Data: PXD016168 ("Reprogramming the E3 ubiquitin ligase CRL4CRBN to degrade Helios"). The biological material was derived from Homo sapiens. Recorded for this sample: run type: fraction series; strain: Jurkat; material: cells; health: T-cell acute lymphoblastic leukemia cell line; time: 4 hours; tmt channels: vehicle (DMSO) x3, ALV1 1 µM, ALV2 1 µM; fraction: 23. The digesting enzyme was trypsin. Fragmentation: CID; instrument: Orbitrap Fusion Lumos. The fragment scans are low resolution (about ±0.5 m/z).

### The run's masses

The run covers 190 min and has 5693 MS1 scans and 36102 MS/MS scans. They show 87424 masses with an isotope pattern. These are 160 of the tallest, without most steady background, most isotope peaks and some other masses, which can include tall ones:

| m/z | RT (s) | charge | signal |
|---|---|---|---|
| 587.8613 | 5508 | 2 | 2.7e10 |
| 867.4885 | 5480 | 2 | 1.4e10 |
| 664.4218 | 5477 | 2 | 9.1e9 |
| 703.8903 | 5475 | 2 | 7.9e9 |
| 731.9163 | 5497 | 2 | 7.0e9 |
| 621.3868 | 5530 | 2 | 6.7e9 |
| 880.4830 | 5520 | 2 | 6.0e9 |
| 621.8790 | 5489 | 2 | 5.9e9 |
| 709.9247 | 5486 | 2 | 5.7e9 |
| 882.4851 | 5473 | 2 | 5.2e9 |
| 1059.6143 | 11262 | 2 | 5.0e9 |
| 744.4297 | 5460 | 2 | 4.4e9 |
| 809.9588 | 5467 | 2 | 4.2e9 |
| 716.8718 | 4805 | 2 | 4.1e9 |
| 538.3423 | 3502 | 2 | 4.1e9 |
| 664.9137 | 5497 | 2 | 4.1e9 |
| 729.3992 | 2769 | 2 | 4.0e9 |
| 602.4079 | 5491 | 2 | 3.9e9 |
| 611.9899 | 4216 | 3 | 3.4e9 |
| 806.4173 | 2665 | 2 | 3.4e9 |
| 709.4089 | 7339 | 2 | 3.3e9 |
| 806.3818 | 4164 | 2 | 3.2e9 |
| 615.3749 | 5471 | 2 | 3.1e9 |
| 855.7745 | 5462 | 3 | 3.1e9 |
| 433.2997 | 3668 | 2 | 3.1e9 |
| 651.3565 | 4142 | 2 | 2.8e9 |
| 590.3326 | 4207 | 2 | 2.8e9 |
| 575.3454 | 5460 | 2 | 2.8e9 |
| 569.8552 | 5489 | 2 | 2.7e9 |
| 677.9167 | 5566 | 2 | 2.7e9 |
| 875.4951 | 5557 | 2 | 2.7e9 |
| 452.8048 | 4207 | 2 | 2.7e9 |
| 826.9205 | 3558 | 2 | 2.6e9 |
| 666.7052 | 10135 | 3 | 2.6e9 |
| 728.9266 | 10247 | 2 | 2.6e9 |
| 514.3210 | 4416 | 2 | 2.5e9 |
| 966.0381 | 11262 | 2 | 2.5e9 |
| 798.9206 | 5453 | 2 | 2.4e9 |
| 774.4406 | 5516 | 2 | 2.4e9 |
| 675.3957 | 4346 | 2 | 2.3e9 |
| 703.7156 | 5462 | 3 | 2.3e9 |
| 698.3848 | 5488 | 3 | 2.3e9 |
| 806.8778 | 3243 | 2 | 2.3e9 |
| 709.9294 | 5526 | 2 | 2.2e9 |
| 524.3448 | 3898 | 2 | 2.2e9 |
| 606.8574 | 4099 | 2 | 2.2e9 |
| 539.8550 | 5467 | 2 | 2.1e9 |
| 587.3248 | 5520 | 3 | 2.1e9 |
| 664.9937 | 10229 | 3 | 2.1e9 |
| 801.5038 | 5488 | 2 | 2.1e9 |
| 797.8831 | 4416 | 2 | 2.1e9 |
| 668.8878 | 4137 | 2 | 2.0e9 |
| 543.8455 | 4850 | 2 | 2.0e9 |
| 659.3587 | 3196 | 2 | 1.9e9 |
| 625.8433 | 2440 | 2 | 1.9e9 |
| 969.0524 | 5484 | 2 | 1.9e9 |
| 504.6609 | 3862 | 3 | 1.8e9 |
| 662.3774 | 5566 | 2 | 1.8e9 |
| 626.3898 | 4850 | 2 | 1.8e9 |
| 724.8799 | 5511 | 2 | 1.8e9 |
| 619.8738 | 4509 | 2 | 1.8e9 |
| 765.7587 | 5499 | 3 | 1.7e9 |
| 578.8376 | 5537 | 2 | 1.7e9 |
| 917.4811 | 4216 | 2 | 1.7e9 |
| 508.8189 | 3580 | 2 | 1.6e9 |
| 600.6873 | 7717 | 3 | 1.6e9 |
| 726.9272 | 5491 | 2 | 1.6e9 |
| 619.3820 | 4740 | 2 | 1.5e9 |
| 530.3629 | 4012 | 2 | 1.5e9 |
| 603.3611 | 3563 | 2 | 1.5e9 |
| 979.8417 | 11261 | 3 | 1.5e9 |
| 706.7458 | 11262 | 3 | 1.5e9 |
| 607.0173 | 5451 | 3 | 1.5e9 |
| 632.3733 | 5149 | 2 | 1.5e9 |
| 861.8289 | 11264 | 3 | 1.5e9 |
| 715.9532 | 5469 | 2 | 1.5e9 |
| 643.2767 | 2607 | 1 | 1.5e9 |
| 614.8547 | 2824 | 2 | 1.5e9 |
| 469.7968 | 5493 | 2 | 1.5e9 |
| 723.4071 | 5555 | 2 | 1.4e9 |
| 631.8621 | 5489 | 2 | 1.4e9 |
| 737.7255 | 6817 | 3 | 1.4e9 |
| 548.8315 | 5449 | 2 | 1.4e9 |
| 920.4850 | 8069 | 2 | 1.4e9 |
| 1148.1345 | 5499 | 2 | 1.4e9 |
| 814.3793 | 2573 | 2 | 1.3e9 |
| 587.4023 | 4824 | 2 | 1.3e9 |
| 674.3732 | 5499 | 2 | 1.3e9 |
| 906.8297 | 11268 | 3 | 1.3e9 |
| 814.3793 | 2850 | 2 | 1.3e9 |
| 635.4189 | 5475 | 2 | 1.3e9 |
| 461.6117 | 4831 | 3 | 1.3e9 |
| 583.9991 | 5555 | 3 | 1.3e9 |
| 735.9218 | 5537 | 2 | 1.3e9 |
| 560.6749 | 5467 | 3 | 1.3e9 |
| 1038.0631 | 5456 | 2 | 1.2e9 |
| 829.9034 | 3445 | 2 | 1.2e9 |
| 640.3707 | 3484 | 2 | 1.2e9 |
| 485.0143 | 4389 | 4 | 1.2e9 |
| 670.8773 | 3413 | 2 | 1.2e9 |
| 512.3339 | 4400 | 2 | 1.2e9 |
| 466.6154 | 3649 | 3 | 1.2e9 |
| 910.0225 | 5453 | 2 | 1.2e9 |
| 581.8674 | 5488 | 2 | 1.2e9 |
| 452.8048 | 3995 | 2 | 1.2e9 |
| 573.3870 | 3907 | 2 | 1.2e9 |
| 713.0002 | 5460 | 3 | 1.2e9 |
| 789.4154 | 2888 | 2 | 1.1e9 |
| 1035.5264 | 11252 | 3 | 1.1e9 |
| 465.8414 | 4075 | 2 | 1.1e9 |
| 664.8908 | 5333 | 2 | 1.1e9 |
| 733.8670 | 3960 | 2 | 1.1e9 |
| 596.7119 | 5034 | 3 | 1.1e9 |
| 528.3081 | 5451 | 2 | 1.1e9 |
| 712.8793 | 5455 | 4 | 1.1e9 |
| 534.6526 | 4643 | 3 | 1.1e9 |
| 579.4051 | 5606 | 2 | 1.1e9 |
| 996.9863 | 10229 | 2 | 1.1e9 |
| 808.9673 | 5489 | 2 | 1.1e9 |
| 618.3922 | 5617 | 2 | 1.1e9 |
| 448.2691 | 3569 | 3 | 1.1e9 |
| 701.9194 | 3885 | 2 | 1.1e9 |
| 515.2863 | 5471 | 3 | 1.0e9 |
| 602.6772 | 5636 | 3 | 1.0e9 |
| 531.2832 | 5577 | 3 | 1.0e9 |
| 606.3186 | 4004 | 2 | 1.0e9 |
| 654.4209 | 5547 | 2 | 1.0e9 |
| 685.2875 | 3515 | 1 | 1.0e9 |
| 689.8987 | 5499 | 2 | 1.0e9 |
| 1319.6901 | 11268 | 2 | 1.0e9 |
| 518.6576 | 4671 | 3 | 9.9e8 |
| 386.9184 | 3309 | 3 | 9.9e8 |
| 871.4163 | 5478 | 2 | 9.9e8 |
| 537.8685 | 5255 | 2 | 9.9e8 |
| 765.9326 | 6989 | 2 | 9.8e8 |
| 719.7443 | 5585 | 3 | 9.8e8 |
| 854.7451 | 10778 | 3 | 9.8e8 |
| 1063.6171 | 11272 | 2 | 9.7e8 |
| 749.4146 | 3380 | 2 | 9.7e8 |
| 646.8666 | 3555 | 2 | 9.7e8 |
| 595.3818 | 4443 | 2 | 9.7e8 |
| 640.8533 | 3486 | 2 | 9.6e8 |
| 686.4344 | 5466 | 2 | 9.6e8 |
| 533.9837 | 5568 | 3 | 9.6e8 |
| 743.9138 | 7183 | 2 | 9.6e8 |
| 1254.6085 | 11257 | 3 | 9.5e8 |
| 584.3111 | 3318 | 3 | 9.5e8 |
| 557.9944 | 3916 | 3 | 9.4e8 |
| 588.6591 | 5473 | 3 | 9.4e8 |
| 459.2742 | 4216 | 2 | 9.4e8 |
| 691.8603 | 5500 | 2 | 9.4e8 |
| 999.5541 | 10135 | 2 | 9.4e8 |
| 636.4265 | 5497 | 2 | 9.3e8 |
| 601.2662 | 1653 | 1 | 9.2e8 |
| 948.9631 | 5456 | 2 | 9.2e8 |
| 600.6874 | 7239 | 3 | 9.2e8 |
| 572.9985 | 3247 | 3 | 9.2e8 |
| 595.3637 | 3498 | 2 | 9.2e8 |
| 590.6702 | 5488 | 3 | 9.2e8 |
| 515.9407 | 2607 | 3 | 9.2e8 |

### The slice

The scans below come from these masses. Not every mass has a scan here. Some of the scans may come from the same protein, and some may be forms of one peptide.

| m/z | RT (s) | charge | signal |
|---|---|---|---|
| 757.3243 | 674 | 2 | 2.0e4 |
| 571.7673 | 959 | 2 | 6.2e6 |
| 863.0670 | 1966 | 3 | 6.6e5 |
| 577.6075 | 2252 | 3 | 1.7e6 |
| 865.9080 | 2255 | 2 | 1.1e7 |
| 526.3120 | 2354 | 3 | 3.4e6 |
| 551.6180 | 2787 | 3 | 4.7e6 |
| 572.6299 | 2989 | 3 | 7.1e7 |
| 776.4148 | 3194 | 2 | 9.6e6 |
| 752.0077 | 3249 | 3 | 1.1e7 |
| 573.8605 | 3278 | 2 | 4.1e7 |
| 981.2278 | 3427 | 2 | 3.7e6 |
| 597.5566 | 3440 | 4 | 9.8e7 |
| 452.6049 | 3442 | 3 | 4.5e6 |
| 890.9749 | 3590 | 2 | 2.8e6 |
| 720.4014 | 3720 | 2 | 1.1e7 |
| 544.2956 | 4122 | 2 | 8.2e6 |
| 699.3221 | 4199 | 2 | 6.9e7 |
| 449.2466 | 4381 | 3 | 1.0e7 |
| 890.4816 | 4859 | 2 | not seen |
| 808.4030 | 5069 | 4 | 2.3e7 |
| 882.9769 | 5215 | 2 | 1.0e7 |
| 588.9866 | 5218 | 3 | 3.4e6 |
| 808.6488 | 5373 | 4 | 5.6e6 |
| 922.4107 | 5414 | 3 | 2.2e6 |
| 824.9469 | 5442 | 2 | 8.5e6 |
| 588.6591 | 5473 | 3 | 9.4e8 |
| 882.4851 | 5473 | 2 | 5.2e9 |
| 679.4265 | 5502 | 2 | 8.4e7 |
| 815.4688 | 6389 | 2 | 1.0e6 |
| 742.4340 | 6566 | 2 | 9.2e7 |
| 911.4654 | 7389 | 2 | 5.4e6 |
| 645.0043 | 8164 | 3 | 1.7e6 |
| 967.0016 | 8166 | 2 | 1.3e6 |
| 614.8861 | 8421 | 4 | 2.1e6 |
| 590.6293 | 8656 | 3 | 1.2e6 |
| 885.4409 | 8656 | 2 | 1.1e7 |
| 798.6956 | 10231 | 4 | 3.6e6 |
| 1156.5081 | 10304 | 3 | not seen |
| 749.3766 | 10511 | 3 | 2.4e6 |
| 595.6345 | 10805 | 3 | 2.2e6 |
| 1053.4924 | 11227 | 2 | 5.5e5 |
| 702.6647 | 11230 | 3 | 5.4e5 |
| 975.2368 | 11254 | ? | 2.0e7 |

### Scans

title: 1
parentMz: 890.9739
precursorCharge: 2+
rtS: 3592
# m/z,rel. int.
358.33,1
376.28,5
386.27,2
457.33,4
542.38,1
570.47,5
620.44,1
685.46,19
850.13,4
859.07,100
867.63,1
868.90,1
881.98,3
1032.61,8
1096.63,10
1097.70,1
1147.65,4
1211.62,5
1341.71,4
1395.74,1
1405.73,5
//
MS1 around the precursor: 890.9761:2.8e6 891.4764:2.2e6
Matched peaks: y1 (376.28), y3 (620.44), y7 (1096.63), y8 (1211.62), y10 (1395.74), b2 (386.27), b3 (457.33), b4 (570.47), b5 (685.46), b8 (1032.61), b11 (1405.73), a4 (542.38), parent-H2O²⁺ (881.98), y7 isotope (1097.70)
Likeliest peptide: [TMT6plex]-GVAIN[Deamidated]M[Oxidation]VTEEDK[TMT6plex] 0.99

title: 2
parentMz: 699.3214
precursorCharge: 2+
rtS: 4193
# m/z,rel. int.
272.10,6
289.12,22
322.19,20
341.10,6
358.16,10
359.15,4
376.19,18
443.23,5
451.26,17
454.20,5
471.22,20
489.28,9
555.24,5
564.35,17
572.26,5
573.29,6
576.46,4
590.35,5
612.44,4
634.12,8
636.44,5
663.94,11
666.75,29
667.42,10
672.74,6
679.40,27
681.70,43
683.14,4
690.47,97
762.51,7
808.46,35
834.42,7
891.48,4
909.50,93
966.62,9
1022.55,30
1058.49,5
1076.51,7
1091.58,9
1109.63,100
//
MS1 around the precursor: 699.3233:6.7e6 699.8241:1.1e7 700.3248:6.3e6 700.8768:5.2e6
Matched peaks: no ion series assigned
Likeliest peptide: not identified

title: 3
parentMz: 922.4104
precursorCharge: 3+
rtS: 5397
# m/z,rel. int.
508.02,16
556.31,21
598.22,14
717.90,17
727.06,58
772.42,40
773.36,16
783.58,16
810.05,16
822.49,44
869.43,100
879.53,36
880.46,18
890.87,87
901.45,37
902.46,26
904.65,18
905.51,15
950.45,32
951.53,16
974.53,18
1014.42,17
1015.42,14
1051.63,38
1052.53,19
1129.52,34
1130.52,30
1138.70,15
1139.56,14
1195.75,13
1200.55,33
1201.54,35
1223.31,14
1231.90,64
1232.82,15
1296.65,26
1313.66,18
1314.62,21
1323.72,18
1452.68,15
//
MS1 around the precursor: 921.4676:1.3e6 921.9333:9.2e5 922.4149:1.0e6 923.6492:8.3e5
Matched peaks: y4 (556.31), y6 (772.42), y7 (901.45), y8 (1014.42), y8²⁺ (508.02), y9 (1129.52), y10 (1200.55), y11 (1313.66), b5 (879.53), b6 (950.45), b7 (1051.63), b8 (1138.70), b10 (1323.72), b11 (1452.68), b11²⁺ (727.06), b12²⁺ (783.58), b20²⁺ (1231.90), b11-H2O²⁺ (717.90), b13-H2O²⁺ (810.05), y6 isotope (773.36), b5 isotope (880.46), y7 isotope (902.46), b6 isotope (951.53), b7 isotope (1052.53), y9 isotope (1130.52)
Likeliest peptide: [TMT6plex]-SWC[Carbamidomethyl]SEATSGQELADLESEHDER 0.99

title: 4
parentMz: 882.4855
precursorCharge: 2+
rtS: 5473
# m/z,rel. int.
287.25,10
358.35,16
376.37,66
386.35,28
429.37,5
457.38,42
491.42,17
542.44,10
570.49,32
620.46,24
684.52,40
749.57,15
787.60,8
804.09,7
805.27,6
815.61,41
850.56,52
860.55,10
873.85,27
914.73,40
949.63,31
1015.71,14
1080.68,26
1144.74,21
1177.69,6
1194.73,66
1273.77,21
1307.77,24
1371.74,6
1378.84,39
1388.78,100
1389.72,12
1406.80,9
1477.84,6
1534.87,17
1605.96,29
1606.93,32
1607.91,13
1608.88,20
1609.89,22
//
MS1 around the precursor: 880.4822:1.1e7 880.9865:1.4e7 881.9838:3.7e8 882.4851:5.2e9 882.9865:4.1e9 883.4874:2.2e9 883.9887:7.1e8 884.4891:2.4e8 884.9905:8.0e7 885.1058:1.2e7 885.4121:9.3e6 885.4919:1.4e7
Against scan 1, this peptide measures about 16.98 Da lighter. Recurring here: that scan's b2, b3, b4, y1 and y3. Moved by the same mass: scan 1's b8 to 1015.71, b11 to 1388.78, y8 to 1194.73, y10 to 1378.84.
Matched peaks: y1 (376.37), y2 (491.42), y3 (620.46), y4 (749.57), y5 (850.56), y6 (949.63), y7 (1080.68), y8 (1194.73), y9 (1307.77), y10 (1378.84), y11 (1477.84), b1 (287.25), b2 (386.35), b3 (457.38), b4 (570.49), b5 (684.52), b6 (815.61), b7 (914.73), b8 (1015.71), b9 (1144.74), b10 (1273.77), b11 (1388.78), y8-NH3 (1177.69), b11-NH3 (1371.74), a3 (429.37), a4 (542.44), a6 (787.60), a2 or y1-H2O (358.35), parent-H2O²⁺ (873.85), b11 isotope (1389.72)
Likeliest peptide: [TMT6plex]-GVAINMVTEEDK[TMT6plex] 0.99

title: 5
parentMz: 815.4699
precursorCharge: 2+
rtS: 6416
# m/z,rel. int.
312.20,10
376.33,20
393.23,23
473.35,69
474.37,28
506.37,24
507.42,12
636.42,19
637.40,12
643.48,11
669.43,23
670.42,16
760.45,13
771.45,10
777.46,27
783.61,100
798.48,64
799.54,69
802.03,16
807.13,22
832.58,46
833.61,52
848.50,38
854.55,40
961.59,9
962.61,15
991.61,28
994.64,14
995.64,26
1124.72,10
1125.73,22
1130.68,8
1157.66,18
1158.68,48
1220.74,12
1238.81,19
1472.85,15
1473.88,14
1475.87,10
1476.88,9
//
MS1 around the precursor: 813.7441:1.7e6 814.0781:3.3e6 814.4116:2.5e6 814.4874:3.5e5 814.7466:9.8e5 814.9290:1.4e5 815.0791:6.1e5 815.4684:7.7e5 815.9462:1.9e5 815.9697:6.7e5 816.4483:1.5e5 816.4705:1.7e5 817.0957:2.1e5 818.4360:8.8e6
Matched peaks: y1 (376.33), y2 (473.35), y3 (636.42), y5 (832.58), y6 (961.59), y7 (1124.72), b1 (393.23), b2 (506.37), b3 (669.43), b4 (798.48), b6 (994.64), b7 (1157.66), y8-NH3 (1220.74), y2 isotope (474.37)
Likeliest peptide: [TMT6plex]-YLYEPVYPK[TMT6plex] 0.99

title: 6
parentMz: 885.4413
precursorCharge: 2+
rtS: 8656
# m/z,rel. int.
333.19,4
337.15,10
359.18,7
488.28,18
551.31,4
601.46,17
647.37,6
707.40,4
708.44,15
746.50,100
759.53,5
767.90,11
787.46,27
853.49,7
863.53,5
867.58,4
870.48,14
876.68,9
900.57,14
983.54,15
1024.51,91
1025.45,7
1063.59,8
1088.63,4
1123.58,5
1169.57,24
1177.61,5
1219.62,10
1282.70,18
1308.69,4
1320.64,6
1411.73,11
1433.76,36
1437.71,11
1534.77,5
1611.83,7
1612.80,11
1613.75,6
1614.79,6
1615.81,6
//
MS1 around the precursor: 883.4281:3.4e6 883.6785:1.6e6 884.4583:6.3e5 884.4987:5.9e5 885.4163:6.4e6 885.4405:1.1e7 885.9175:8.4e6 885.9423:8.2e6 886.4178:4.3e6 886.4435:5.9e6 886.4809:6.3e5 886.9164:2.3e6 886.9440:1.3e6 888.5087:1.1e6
Matched peaks: y3 (333.19), y6 (707.40), y7 (870.48), y8 (983.54), y9 (1169.57), y10 (1282.70), y11 (1411.73), b1 (359.18), b2 (488.28), b3 (601.46), b4 (787.46), b5 (900.57), b6 (1063.59), b7 (1177.61), b8 (1308.69), b9 (1437.71), y7-NH3 (853.49), a4 (759.53), parent-H2O²⁺ (876.68)
Likeliest peptide: [TMT6plex]-EELWIYNMETGR 0.99

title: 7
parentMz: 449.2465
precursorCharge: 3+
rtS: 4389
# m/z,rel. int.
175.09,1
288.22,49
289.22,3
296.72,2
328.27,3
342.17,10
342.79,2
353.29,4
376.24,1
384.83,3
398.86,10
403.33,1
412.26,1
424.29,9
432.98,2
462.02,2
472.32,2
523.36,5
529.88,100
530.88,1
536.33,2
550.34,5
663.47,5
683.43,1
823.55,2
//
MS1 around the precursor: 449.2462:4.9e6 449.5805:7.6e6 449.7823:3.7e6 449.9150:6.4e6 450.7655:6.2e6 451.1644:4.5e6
Matched peaks: y2 (288.22), y4 (550.34), y5 (663.47), y6 (823.55), b2 (424.29), b3 (523.36), b4 (683.43), b4²⁺ (342.17), b5²⁺ (398.86), b6²⁺ (472.32), b7²⁺ (529.88)
Likeliest peptide: [TMT6plex]-GHVC[Carbamidomethyl]IFDIR 0.98

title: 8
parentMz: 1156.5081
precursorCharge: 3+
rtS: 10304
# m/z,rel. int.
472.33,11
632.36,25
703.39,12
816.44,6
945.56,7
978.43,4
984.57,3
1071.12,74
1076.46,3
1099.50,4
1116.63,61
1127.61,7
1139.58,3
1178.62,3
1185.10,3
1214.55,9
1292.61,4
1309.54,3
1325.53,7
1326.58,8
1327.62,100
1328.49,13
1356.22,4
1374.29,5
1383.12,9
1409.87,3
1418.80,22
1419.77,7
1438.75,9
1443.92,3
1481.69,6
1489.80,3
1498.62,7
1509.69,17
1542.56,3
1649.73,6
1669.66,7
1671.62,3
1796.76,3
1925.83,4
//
Matched peaks: y4 (472.33), y5 (632.36), y6 (703.39), y7 (816.44), y9 (1076.46), y11 (1292.61), y13 (1542.56), y14 (1671.62), y19²⁺ (1071.12), y20²⁺ (1127.61), y21²⁺ (1185.10), y24²⁺ (1356.22), b9 (984.57), b10 (1099.50), b11 (1214.55), b12 (1327.62), b14 (1481.69), b16 (1649.73), b17 (1796.76), b18 (1925.83), b24²⁺ (1326.58), b25²⁺ (1383.12), b26²⁺ (1418.80), b27²⁺ (1498.62), y12-NH3 (1438.75), b12-H2O (1309.54), b25-H2O²⁺ (1374.29), b26-H2O²⁺ (1409.87), b27-H2O²⁺ (1489.80), b12 isotope (1328.49)
Likeliest peptide: [Acetyl]-ADGNEDLRADDLPGPAFESYESMELAC[Carbamidomethyl]PAER 0.99

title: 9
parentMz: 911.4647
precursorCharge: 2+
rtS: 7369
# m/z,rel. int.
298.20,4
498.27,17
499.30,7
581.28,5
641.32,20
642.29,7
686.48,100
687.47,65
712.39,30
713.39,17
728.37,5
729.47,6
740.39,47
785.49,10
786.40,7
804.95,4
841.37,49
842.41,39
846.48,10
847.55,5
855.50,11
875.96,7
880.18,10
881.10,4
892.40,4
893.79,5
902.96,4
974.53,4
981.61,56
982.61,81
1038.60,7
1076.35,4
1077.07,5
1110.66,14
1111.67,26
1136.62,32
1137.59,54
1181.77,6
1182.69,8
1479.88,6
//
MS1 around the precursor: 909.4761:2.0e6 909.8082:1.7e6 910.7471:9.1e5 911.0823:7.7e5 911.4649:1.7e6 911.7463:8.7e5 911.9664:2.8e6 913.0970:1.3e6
Matched peaks: y6 (686.48), y7 (785.49), y9 (981.61), y10 (1110.66), y11 (1181.77), y14²⁺ (740.39), b6 (641.32), b7 (712.39), b8 (841.37), b11 (1136.62), b6 isotope (642.29), b7 isotope (713.39)
Likeliest peptide: [Acetyl]-ATEPEAAEPVVPSLVDR 0.90

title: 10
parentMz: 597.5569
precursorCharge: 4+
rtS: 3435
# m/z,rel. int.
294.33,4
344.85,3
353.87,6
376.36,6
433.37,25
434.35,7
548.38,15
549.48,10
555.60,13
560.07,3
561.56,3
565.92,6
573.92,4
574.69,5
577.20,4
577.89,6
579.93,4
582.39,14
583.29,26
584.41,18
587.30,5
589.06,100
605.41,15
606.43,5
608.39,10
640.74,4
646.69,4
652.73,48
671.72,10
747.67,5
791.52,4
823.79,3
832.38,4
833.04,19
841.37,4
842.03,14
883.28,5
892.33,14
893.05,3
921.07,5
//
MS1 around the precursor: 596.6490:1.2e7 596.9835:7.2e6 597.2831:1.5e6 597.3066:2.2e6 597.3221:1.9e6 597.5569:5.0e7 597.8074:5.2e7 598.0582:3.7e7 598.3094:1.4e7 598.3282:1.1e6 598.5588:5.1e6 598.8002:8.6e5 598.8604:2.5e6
Matched peaks: y1 (376.36), y2 (433.37), y3 (548.38), y4 (605.41), y5²⁺ (353.87), b11²⁺ (747.67), b14²⁺ (892.33), b16³⁺ (652.73), b17³⁺ (671.72), b14-H2O³⁺ (589.06), a3 (583.29), y2 isotope (434.35), y4 isotope (606.43)
Likeliest peptide: [TMT6plex]-HFPEAGIHYPDSTTGDGK[TMT6plex] 0.99

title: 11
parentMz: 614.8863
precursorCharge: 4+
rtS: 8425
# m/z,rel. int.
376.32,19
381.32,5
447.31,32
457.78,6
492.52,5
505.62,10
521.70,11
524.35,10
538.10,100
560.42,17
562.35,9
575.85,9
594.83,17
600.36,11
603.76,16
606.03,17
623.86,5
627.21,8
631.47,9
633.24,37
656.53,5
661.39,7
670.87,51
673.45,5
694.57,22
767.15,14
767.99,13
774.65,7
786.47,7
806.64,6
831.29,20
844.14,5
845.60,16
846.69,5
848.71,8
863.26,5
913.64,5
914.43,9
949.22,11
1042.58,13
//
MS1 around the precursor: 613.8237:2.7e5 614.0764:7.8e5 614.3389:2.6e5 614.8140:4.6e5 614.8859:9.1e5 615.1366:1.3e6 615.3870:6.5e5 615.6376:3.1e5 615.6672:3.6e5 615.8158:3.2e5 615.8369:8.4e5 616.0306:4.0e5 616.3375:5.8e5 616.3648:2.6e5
Matched peaks: y1 (376.32), y2 (447.31), y3 (560.42), y4 (631.47), y6 (845.60), y12²⁺ (848.71), b4²⁺ (381.32), b10²⁺ (806.64), b10³⁺ (538.10), b11²⁺ (863.26), b11³⁺ (575.85), b12²⁺ (913.64), b13²⁺ (949.22), b13³⁺ (633.24), b14³⁺ (670.87), y6 isotope (846.69)
Likeliest peptide: [TMT6plex]-EVFRPLK[TMT6plex]PADLTALAK[TMT6plex] 0.90

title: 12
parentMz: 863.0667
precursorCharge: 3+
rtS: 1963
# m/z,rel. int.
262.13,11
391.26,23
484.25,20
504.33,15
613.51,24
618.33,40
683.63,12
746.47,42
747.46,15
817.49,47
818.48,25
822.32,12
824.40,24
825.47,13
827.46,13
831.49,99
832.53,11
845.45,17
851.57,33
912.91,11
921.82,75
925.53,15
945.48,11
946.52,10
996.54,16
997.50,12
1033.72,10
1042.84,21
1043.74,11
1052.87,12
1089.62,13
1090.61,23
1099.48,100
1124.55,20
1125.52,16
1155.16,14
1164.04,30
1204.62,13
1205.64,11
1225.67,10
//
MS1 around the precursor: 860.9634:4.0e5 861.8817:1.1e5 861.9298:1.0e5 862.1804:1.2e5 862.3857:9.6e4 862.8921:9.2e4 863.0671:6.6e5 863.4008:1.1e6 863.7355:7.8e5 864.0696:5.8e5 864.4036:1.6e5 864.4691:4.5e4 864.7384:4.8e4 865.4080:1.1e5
Matched peaks: no ion series assigned
Likeliest peptide: unknown

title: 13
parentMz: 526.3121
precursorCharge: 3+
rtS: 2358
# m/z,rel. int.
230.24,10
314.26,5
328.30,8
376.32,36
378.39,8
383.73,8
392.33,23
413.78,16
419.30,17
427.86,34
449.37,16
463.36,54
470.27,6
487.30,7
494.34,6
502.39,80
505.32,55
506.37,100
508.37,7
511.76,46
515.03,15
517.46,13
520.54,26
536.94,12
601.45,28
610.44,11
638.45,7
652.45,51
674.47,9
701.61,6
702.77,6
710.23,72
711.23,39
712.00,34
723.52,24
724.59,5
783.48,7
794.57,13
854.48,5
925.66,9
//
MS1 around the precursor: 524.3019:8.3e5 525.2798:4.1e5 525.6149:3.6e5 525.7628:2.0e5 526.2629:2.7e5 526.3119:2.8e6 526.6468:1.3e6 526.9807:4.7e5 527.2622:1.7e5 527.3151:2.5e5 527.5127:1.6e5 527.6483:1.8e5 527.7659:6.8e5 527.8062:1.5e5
Matched peaks: y1 (376.32), y2 (505.32), y3 (652.45), y4 (723.52), y5 (794.57), b4²⁺ (328.30), b5 (783.48), b5²⁺ (392.33), b6 (854.48), b6²⁺ (427.86), b7 (925.66), b7²⁺ (463.36), b9²⁺ (601.45), b2-NH3 (470.27), b4-NH3 (638.45), b8²⁺ or y8-H2O²⁺ (536.94), parent-H2O³⁺ (520.54), y4 isotope (724.59)
Likeliest peptide: [TMT6plex]-RTPAQAAFEK[TMT6plex] 0.99

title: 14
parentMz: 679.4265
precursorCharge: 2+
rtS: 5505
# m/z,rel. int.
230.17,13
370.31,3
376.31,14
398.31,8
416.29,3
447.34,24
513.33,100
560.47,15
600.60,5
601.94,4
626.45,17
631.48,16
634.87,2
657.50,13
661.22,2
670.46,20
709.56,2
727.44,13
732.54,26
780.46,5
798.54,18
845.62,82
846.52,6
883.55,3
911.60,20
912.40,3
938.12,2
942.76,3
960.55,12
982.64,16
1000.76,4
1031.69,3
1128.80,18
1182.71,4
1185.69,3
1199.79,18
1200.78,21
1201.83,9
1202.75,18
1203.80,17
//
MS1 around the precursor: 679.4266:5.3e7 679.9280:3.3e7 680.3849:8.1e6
Relative to scan 11, this peptide measures about 1098.68 Da lighter. The peaks in common include scan 11's y1, y2, y3, y4 and y6.
Matched peaks: y1 (376.31), y2 (447.34), y3 (560.47), y4 (631.48), y5 (732.54), y6 (845.62), y7 (960.55), y8 (1031.69), b2 (398.31), b3 (513.33), b4 (626.45), b5 (727.44), b6 (798.54), b7 (911.60), b8 (982.64), y7-H2O (942.76), b5-H2O (709.56), b6-H2O (780.46), a2 (370.31), a7 (883.55), parent-H2O²⁺ (670.46), y6 isotope (846.52)
Likeliest peptide: [TMT6plex]-PADLTALAK[TMT6plex] 0.99

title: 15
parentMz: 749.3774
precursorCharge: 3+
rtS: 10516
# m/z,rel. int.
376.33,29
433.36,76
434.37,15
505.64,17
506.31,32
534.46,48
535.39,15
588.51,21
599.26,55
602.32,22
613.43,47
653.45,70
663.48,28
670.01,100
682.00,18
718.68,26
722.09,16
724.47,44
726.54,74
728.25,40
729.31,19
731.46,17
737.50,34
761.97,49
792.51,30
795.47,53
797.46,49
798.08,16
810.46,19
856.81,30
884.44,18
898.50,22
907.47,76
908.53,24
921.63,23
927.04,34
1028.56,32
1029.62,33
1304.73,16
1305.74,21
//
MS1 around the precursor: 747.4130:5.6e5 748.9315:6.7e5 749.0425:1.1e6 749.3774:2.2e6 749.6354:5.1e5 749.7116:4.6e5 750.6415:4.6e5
Matched peaks: y4 (506.31), y5 (653.45), y6 (724.47), y7 (795.47), y8 (908.53), y12²⁺ (682.00), b9²⁺ (613.43), b10²⁺ (670.01), b11²⁺ (726.54), b12²⁺ (761.97), b15²⁺ (921.63), b5 or b13²⁺ (797.46)
Likeliest peptide: [TMT6plex]-HIDDSSPEDLIAAFTETR 0.99

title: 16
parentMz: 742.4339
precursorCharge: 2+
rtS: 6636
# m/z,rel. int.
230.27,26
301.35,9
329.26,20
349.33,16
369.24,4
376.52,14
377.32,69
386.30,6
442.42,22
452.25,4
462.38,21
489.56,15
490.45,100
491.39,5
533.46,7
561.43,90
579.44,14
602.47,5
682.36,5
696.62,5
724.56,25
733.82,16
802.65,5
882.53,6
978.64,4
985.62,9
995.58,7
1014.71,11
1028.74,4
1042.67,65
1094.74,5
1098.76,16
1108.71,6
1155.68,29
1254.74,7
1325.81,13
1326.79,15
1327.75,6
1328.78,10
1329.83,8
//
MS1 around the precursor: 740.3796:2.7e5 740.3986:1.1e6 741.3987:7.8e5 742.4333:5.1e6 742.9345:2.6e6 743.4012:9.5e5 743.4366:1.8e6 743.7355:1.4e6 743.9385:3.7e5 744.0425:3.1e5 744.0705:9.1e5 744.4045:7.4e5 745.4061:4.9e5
Matched peaks: y3 (386.30), y9 (1042.67), y10 (1155.68), b1 (329.26), b2 (442.42), b5 (724.56), b7 (985.62), b8 (1098.76), y3-NH3 (369.24), a1 (301.35), a5 (696.62), parent-H2O²⁺ (733.82)
Likeliest peptide: [TMT6plex]-VLPNAFNIPNR 0.99

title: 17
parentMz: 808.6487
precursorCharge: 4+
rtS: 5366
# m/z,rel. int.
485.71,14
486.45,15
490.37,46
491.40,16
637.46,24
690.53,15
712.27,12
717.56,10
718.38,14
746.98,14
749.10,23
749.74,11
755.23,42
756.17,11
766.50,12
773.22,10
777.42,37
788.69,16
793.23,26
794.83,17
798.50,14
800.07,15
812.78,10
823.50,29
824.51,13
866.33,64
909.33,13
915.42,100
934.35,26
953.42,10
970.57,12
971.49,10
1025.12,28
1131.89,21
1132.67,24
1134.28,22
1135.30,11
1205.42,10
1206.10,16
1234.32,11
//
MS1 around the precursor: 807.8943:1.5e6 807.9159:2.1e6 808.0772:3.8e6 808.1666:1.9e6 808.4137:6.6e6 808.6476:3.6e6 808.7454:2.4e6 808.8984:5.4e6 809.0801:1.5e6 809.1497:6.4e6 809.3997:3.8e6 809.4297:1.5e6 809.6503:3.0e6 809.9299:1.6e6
Matched peaks: y3 (490.37), y4 (637.46), y5 (766.50), y6 (823.50), y7 (970.57), b11²⁺ (690.53), b12²⁺ (746.98), b13²⁺ (812.78), b18³⁺ (712.27), b19²⁺ (1131.89), b20²⁺ (1205.42), y3 isotope (491.40), y6 isotope (824.51)
Likeliest peptide: [TMT6plex]-SNQLFN[Deamidated]GHGGHIMPPTQSQFGEM[Oxidation]GGK[TMT6plex] 0.70; else [TMT6plex]-SN[Deamidated]QLFNGHGGHIMPPTQSQFGEM[Oxidation]GGK[TMT6plex] 0.10; else [TMT6plex]-SNQ[Deamidated]LFNGHGGHIMPPTQSQFGEM[Oxidation]GGK[TMT6plex] 0.05
Same sequence; the site is what is uncertain.

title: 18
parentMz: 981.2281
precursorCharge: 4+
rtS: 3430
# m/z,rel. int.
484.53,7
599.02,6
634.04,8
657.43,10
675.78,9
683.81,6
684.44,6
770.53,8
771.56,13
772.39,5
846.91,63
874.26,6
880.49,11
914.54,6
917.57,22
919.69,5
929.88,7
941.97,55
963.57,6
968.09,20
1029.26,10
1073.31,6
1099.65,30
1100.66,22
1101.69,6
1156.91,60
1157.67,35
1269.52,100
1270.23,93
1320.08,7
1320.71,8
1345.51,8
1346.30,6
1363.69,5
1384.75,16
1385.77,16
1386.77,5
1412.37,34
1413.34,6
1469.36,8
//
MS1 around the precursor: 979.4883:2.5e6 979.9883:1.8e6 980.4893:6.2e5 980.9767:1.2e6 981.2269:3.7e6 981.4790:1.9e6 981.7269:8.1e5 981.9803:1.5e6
Matched peaks: y19²⁺ (1029.26), y22²⁺ (1156.91), y22³⁺ (771.56), y24²⁺ (1269.52), y25³⁺ (880.49), b4 (657.43), b5 (770.53), b9 (1099.65), b12 (1384.75), b9 isotope (1100.66), b12 isotope (1385.77)
Likeliest peptide: [TMT6plex]-TTPQLGSANPSTPQPASPDVSSSHSLSEYSHGQSPR via the M+1 peak 0.55

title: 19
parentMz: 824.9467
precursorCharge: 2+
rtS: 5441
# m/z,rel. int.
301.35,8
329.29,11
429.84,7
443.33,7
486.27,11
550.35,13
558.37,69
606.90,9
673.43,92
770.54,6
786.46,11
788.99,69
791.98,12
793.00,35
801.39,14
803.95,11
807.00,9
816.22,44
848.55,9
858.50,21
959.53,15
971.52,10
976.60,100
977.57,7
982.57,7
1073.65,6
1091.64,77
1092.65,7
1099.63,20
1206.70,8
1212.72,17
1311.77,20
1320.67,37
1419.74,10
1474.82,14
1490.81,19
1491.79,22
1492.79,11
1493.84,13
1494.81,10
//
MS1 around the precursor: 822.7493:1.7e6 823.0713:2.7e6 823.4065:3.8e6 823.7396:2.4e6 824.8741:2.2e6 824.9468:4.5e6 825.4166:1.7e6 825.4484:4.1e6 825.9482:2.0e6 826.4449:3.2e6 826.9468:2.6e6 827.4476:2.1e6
Matched peaks: y4 (550.35), y7 (848.55), y8 (976.60), y9 (1091.64), y10 (1206.70), y11 (1320.67), b1 (329.29), b2 (443.33), b3 (558.37), b4 (673.43), b5 (801.39), b6 (858.50), b7 (971.52), b8 (1099.63), b9 (1212.72), b10 (1311.77), b11 (1474.82), y8-NH3 (959.53), y9-H2O (1073.65), a1 (301.35), parent-H2O²⁺ (816.22), y8 isotope (977.57), y9 isotope (1092.65)
Likeliest peptide: [TMT6plex]-VNDDQGLQLVYR 0.99

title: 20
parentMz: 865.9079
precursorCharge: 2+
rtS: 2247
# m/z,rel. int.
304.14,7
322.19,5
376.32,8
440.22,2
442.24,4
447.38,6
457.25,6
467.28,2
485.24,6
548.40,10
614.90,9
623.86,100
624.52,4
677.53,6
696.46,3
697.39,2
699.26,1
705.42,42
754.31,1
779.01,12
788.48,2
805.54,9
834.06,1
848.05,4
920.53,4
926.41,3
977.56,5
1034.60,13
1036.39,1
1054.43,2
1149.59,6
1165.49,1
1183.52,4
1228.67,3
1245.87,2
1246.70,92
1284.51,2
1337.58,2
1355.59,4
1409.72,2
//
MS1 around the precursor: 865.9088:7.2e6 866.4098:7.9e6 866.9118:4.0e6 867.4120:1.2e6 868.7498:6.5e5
Matched peaks: y1 (376.32), y2 (447.38), y3 (548.40), y4 (677.53), y5 (805.54), y6 (920.53), y7 (977.56), y8 (1034.60), y9 (1149.59), y10 (1246.70), y10²⁺ (623.86), y11 (1409.72), y11²⁺ (705.42), y12²⁺ (779.01), b3 (322.19), b4 (485.24), b7 (754.31), b9 (926.41), b10 (1054.43), b11 (1183.52), b12 (1284.51), b13 (1355.59), y5-NH3 (788.48), y10-H2O (1228.67), y10-H2O²⁺ (614.90), y11-H2O²⁺ (696.46), b3-H2O (304.14), b4-H2O (467.28), b11-H2O (1165.49), b13-H2O (1337.58), a4 (457.25)
Likeliest peptide: SSFYPDGGDQETAK[TMT6plex] 0.99

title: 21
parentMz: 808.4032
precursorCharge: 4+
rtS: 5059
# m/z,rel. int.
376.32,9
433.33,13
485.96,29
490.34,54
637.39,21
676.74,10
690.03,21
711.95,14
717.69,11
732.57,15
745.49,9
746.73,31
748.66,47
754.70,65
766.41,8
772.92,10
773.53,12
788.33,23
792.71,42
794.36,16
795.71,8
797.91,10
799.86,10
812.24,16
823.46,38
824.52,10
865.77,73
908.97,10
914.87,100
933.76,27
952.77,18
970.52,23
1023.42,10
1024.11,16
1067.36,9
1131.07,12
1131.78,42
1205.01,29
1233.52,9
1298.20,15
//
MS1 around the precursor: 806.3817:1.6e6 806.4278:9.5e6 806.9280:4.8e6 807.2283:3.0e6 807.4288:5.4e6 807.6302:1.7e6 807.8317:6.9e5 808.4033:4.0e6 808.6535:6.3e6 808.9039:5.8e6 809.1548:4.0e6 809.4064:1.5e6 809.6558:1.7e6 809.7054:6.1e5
Matched peaks: y1 (376.32), y2 (433.33), y3 (490.34), y4 (637.39), y5 (766.41), y6 (823.46), y7 (970.52), y7²⁺ (485.96), b11²⁺ (690.03), b12²⁺ (746.73), b13²⁺ (812.24), b15²⁺ (908.97), b18²⁺ (1067.36), b18³⁺ (711.95), b19²⁺ (1131.07), b19³⁺ (754.70), b20²⁺ (1205.01), b21²⁺ (1233.52), b22³⁺ (865.77), b23³⁺ (914.87), b25³⁺ (952.77), y6 isotope (824.52)
Likeliest peptide: [TMT6plex]-SNQLFNGHGGHIMPPTQSQFGEM[Oxidation]GGK[TMT6plex] 0.99

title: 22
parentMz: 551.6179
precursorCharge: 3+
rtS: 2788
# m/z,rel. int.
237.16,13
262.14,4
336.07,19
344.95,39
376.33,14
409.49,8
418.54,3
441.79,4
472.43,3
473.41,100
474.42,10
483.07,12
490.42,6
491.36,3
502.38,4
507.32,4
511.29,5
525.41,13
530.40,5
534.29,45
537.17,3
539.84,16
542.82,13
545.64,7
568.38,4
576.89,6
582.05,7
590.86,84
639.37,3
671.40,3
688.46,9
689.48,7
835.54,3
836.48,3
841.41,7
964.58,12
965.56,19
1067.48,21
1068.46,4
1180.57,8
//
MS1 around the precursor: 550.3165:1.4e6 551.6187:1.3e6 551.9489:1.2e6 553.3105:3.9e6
Matched peaks: y1 (376.33), y2 (473.41), y2²⁺ (237.16), b7 (1067.48), b7²⁺ (534.29), b8 (1180.57), b8²⁺ (590.86), b9²⁺ (639.37), y3-H2O (568.38), b7-H2O²⁺ (525.41), y2 isotope (474.42), b7 isotope (1068.46)
Likeliest peptide: [TMT6plex]-VM[Oxidation]C[Carbamidomethyl]DSNDLPK[TMT6plex] 0.90

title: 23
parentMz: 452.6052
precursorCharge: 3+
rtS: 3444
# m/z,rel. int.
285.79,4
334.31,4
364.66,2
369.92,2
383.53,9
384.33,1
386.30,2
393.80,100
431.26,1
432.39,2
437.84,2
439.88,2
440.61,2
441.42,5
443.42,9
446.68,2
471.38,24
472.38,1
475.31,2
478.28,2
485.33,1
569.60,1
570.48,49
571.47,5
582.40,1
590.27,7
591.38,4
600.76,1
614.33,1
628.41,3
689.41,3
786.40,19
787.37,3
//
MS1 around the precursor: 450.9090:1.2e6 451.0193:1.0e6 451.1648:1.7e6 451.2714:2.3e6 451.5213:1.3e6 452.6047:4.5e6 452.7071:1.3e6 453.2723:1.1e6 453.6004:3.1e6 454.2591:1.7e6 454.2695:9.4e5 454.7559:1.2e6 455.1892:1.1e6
Matched peaks: y3 (475.31), y4 (590.27), y5 (689.41), y6 (786.40), y6²⁺ (393.80), b2 (471.38), b3 (570.48), b3²⁺ (285.79), b4²⁺ (334.31), b5²⁺ (383.53), b6²⁺ (441.42), a2 or y7²⁺ (443.42), parent-H2O³⁺ (446.68), b2 isotope (472.38), b3 isotope (571.47), y6 isotope (787.37)
Likeliest peptide: IK[TMT6plex]VPVDWNR 0.99

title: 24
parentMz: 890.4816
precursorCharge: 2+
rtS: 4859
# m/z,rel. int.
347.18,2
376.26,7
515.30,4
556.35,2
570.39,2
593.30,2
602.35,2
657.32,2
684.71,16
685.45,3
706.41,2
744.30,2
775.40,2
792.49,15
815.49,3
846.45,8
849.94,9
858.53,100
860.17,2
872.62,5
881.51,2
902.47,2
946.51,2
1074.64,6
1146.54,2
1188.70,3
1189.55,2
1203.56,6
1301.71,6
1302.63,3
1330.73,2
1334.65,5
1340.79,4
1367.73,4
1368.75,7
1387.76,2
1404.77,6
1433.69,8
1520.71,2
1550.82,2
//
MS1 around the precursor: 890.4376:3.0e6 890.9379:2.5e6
Compared with scan 4, this peptide measures about 15.99 Da heavier. Shared peaks include that scan's b4, b5 and y1. Moved by the same mass: scan 4's b11 to 1404.77.
Matched peaks: y1 (376.26), b4 (570.39), b5 (684.71), b11 (1404.77), y3-H2O (602.35), b11-NH3 (1387.76), a7 (902.47), parent-H2O²⁺ (881.51)
Likeliest peptide: [TMT6plex]-GVAINM[Oxidation]VTEEDK[TMT6plex] 0.90

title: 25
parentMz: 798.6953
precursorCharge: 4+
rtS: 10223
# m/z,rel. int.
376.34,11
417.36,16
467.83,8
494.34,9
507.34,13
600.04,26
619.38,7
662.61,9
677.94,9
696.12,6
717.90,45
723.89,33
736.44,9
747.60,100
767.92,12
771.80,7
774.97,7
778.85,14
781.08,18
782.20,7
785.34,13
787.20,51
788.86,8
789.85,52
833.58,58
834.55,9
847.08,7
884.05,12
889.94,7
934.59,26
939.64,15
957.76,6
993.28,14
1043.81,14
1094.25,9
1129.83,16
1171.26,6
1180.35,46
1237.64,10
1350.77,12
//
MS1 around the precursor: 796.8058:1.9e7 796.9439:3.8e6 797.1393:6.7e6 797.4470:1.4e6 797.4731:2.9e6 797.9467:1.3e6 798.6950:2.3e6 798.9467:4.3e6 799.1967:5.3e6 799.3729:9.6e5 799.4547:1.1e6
Matched peaks: y1 (376.34), y2 (507.34), y4 (736.44), y5 (833.58), y5²⁺ (417.36), y6 (934.59), y6²⁺ (467.83), b7²⁺ (600.04), b12²⁺ (884.05), b13²⁺ (957.76), b14²⁺ (993.28), b15²⁺ (1043.81), b16²⁺ (1094.25), b17²⁺ (1129.83), b18²⁺ (1180.35), b18-H2O²⁺ (1171.26), y5 isotope (834.55)
Likeliest peptide: [TMT6plex]-DLLNGVK[TMT6plex]PQDIDFATTATPTQMK[TMT6plex] 0.99

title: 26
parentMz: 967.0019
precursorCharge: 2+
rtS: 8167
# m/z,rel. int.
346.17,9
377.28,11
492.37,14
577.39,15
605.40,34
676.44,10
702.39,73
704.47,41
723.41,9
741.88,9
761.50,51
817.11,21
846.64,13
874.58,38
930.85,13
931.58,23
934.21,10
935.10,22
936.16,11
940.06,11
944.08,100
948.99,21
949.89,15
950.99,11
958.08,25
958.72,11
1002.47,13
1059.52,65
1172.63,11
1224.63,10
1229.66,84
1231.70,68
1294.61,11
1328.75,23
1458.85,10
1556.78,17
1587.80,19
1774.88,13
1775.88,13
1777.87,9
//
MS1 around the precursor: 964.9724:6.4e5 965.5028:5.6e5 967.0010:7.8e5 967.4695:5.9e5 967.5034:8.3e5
Matched peaks: y3 (346.17), y6 (702.39), y9 (1002.47), y10 (1059.52), y11 (1172.63), y12 (1229.66), y13 (1328.75), y15 (1556.78), b1 (377.28), b2 (492.37), b3 (605.40), b4 (704.47), b5 (761.50), b6 (874.58), b7 (931.58), b10 (1231.70), b12 (1458.85), b13 (1587.80), a3 (577.39), a4 (676.44), a6 (846.64), parent-H2O²⁺ (958.08)
Likeliest peptide: [TMT6plex]-FS[Formyl]LVGIGGQDLNEGNR 0.90

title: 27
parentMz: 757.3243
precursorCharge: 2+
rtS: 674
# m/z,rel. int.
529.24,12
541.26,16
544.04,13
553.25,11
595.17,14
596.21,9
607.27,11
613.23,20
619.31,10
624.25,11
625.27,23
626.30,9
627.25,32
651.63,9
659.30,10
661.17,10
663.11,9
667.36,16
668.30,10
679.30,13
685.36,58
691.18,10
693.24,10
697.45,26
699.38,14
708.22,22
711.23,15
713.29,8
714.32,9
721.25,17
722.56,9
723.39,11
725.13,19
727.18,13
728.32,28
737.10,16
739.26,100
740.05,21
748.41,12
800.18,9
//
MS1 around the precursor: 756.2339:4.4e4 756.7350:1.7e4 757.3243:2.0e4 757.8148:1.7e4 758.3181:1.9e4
Matched peaks: no ion series assigned
Likeliest peptide: no peptide assigned

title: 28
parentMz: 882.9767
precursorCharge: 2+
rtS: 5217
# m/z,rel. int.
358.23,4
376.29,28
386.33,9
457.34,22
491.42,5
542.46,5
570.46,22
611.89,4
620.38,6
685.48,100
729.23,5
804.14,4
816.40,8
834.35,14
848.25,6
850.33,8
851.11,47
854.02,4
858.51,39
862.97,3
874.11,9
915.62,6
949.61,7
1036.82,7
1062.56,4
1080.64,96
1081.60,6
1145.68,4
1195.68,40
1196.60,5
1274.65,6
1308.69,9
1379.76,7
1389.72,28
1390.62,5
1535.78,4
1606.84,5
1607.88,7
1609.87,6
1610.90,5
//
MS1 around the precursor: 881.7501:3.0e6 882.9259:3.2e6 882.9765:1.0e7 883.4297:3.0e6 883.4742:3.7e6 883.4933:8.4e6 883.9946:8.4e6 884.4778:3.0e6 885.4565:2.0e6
Against scan 4, the neutral mass is about 0.98 Da heavier. The peaks in common include scan 4's b3, b4, y1, y2, y3, y5, y6 and y7.
Matched peaks: y1 (376.29), y2 (491.42), y3 (620.38), y5 (850.33), y6 (949.61), y7 (1080.64), y8 (1195.68), y9 (1308.69), y10 (1379.76), b2 (386.33), b3 (457.34), b4 (570.46), b5 (685.48), b6 (816.40), b7 (915.62), b9 (1145.68), b10 (1274.65), b11 (1389.72), y7-H2O (1062.56), a4 (542.46), parent-H2O²⁺ (874.11), y7 isotope (1081.60), y8 isotope (1196.60), b11 isotope (1390.62)
Likeliest peptide: [TMT6plex]-GVAIN[Deamidated]MVTEEDK[TMT6plex] 0.99

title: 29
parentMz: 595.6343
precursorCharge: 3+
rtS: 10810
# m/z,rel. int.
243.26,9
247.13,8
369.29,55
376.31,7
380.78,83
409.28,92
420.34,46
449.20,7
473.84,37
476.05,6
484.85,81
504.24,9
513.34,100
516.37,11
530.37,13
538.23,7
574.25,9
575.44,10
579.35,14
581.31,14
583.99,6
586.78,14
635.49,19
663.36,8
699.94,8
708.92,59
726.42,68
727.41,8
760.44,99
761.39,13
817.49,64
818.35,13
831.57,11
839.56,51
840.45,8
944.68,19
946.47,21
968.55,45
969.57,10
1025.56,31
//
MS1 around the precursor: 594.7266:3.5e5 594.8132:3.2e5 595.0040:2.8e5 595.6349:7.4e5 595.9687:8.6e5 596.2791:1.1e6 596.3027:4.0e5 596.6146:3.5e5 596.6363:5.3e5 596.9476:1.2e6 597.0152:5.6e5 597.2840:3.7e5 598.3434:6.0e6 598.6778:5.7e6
Matched peaks: y3 (369.29), y4 (516.37), y5 (663.36), y6 (760.44), y6²⁺ (380.78), y7 (817.49), y7²⁺ (409.28), y8 (946.47), y8²⁺ (473.84), y9²⁺ (530.37), b3 (579.35), b4 (726.42), b5 (839.56), b6 (968.55), b6²⁺ (484.85), b7 (1025.56), b7²⁺ (513.34), b9²⁺ (635.49), b10²⁺ (708.92), b6-H2O²⁺ (476.05), b7-H2O²⁺ (504.24), b10-H2O²⁺ (699.94), b4 isotope (727.41), y6 isotope (761.39), y7 isotope (818.35), b5 isotope (840.45), b6 isotope (969.57)
Likeliest peptide: [TMT6plex]-SDFFLEGPFM[Oxidation]PPR 0.99

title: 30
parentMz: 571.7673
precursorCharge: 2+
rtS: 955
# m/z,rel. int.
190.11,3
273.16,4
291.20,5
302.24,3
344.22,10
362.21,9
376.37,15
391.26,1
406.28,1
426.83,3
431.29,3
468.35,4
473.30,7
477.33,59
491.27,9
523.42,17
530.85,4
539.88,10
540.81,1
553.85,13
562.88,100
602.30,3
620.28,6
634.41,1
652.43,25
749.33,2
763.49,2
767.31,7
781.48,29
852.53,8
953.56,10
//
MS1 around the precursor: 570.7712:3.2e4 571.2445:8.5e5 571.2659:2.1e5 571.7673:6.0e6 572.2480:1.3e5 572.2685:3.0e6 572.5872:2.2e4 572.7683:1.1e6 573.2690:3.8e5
Matched peaks: y1 (376.37), y2 (523.42), y3 (652.43), y4 (781.48), y5 (852.53), y5²⁺ (426.83), y6 (953.56), y6²⁺ (477.33), b1 (190.11), b2 (291.20), b3 (362.21), b4 (491.27), b5 (620.28), b6 (767.31), y3-H2O (634.41), y4-H2O (763.49), y6-H2O²⁺ (468.35), b2-H2O (273.16), b3-H2O (344.22), b4-H2O (473.30), b5-H2O (602.30), b6-H2O (749.33), parent-H2O²⁺ (562.88)
Likeliest peptide: [Acetyl]-M[Oxidation]TAEEM[Oxidation]K[TMT6plex] 0.99

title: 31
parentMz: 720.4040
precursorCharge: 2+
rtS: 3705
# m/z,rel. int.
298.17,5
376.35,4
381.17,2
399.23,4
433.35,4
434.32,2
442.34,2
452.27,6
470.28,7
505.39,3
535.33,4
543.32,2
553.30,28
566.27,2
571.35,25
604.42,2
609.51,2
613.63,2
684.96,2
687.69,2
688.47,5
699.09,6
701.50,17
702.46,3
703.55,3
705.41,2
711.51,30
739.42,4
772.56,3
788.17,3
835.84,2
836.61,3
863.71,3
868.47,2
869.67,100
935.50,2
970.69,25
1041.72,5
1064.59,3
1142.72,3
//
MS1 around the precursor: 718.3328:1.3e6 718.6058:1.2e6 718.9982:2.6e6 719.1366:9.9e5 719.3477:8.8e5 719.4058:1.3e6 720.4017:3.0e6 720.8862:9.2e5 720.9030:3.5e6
Matched peaks: no ion series assigned
Likeliest peptide: unassigned

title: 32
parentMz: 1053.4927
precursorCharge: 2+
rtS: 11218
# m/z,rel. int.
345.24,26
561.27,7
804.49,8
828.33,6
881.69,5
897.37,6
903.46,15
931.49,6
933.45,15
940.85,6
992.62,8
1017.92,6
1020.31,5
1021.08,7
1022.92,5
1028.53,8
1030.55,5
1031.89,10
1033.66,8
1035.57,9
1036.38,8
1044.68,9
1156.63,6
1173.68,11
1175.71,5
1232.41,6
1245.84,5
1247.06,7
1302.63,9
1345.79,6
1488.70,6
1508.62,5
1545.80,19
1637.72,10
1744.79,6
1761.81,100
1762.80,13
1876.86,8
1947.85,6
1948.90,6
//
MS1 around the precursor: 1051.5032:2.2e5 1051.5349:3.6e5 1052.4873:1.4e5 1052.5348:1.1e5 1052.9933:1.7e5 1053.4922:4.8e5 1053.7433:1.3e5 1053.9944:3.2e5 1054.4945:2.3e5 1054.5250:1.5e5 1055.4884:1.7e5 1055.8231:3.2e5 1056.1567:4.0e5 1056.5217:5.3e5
Matched peaks: y7 (931.49), y9 (1173.68), y10 (1302.63), y11 (1488.70), y12 (1545.80), y14 (1761.81), y14²⁺ (881.69), b1 (345.24), b3 (561.27), b5 (804.49), b6 (933.45), b8 (1175.71), b10 (1345.79), b11 (1508.62), b12 (1637.72), y8-NH3 (1028.53), y9-NH3 (1156.63), y14-NH3 (1744.79), parent-H2O²⁺ (1044.68), y14 isotope (1762.80)
Likeliest peptide: [TMT6plex]-N[Deamidated]SEGWEQNGLYEFFR 0.99

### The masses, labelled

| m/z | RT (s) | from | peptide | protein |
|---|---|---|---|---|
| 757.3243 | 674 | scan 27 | not assigned | - |
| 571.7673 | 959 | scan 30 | [Acetyl]-M[Oxidation]TAEEM[Oxidation]K[TMT6plex] | FKBP4 |
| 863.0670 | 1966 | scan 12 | not assigned | - |
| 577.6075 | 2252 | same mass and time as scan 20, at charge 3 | SSFYPDGGDQETAK[TMT6plex] | BCLAF1 |
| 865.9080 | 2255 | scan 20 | SSFYPDGGDQETAK[TMT6plex] | BCLAF1 |
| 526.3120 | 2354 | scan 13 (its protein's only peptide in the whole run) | [TMT6plex]-RTPAQAAFEK[TMT6plex] | FAM32A (rests on one peptide) |
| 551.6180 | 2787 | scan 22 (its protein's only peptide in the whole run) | [TMT6plex]-VM[Oxidation]C[Carbamidomethyl]DSNDLPK[TMT6plex] | POMK (rests on one peptide) |
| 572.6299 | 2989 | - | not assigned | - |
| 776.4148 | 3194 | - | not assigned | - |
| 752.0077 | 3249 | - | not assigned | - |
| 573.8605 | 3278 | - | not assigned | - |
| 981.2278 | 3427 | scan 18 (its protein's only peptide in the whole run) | [TMT6plex]-TTPQLGSANPSTPQPASPDVSSSHSLSEYSHGQSPR via the M+1 peak (uncertain) | KANSL1, if the peptide is right (rests on one peptide) |
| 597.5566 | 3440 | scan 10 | [TMT6plex]-HFPEAGIHYPDSTTGDGK[TMT6plex] | NDUFA10 |
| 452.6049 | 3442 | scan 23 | IK[TMT6plex]VPVDWNR | LCP1 |
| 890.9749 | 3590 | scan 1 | [TMT6plex]-GVAIN[Deamidated]M[Oxidation]VTEEDK[TMT6plex] | EIF4A1 |
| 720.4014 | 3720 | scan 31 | not assigned | - |
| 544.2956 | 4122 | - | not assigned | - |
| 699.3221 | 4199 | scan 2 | not assigned | - |
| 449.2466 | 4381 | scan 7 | [TMT6plex]-GHVC[Carbamidomethyl]IFDIR | DMXL2 |
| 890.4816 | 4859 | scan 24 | [TMT6plex]-GVAINM[Oxidation]VTEEDK[TMT6plex] | EIF4A1 |
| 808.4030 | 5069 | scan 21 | [TMT6plex]-SNQLFNGHGGHIMPPTQSQFGEM[Oxidation]GGK[TMT6plex] | EIF4G2 |
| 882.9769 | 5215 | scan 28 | [TMT6plex]-GVAIN[Deamidated]MVTEEDK[TMT6plex] | EIF4A1 |
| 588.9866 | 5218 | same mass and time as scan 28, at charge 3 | [TMT6plex]-GVAIN[Deamidated]MVTEEDK[TMT6plex] | EIF4A1 |
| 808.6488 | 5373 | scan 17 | [TMT6plex]-SNQLFN[Deamidated]GHGGHIMPPTQSQFGEM[Oxidation]GGK[TMT6plex] (site uncertain) | EIF4G2 |
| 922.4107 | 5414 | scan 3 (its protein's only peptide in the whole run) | [TMT6plex]-SWC[Carbamidomethyl]SEATSGQELADLESEHDER | ZNF692 (rests on one peptide) |
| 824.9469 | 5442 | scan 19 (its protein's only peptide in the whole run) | [TMT6plex]-VNDDQGLQLVYR | CPNE7 (rests on one peptide) |
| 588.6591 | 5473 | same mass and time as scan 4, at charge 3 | [TMT6plex]-GVAINMVTEEDK[TMT6plex] | EIF4A1 |
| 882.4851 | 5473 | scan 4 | [TMT6plex]-GVAINMVTEEDK[TMT6plex] | EIF4A1 |
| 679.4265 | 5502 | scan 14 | [TMT6plex]-PADLTALAK[TMT6plex] | MAP4K4 |
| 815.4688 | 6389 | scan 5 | [TMT6plex]-YLYEPVYPK[TMT6plex] | RIC1 |
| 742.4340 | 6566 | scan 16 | [TMT6plex]-VLPNAFNIPNR | DMXL2 |
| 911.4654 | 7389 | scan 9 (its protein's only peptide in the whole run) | [Acetyl]-ATEPEAAEPVVPSLVDR | ABITRAM (rests on one peptide) |
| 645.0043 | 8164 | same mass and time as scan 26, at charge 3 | [TMT6plex]-FS[Formyl]LVGIGGQDLNEGNR | LCP1 |
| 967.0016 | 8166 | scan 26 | [TMT6plex]-FS[Formyl]LVGIGGQDLNEGNR | LCP1 |
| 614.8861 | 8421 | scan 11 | [TMT6plex]-EVFRPLK[TMT6plex]PADLTALAK[TMT6plex] | MAP4K4 |
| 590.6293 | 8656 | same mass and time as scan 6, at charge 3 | [TMT6plex]-EELWIYNMETGR | KLHDC2 |
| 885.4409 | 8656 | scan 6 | [TMT6plex]-EELWIYNMETGR | KLHDC2 |
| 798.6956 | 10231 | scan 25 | [TMT6plex]-DLLNGVK[TMT6plex]PQDIDFATTATPTQMK[TMT6plex] | TRNT1 |
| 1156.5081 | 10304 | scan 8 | [Acetyl]-ADGNEDLRADDLPGPAFESYESMELAC[Carbamidomethyl]PAER | KLHDC2 |
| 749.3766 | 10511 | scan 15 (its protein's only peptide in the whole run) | [TMT6plex]-HIDDSSPEDLIAAFTETR | RTN3 (rests on one peptide) |
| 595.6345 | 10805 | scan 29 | [TMT6plex]-SDFFLEGPFM[Oxidation]PPR | EIF4G2 |
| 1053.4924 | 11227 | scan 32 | [TMT6plex]-N[Deamidated]SEGWEQNGLYEFFR | CHERP |
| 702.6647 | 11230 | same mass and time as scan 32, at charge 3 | [TMT6plex]-N[Deamidated]SEGWEQNGLYEFFR | CHERP |
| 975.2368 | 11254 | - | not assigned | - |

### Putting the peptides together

- Scans 6 and 8: 2 peptides of Kelch domain-containing protein 2 (KLHDC2, Q9Y2U9). These scans cover residues 2-32 and 66-77 of its 406 residues.
- Scans 7 and 16: 2 peptides of DmX-like protein 2 (DMXL2, Q8TDJ6). These scans cover residues 2922-2930 and 3021-3031 of its 3036 residues.
- Scans 11 and 14: 2 peptides of Mitogen-activated protein kinase kinase kinase kinase 4 (MAP4K4, O95819). These scans cover residues 732-747 of its 1239 residues.
- Scans 17, 21 and 29: 2 peptides of Eukaryotic translation initiation factor 4 gamma 2 (EIF4G2, P78344). These scans cover residues 348-360 and 403-428 of its 907 residues.
- Scans 23 and 26: 2 peptides of Plastin-2 (LCP1, P13796). These scans cover residues 433-441 and 473-488 of its 627 residues.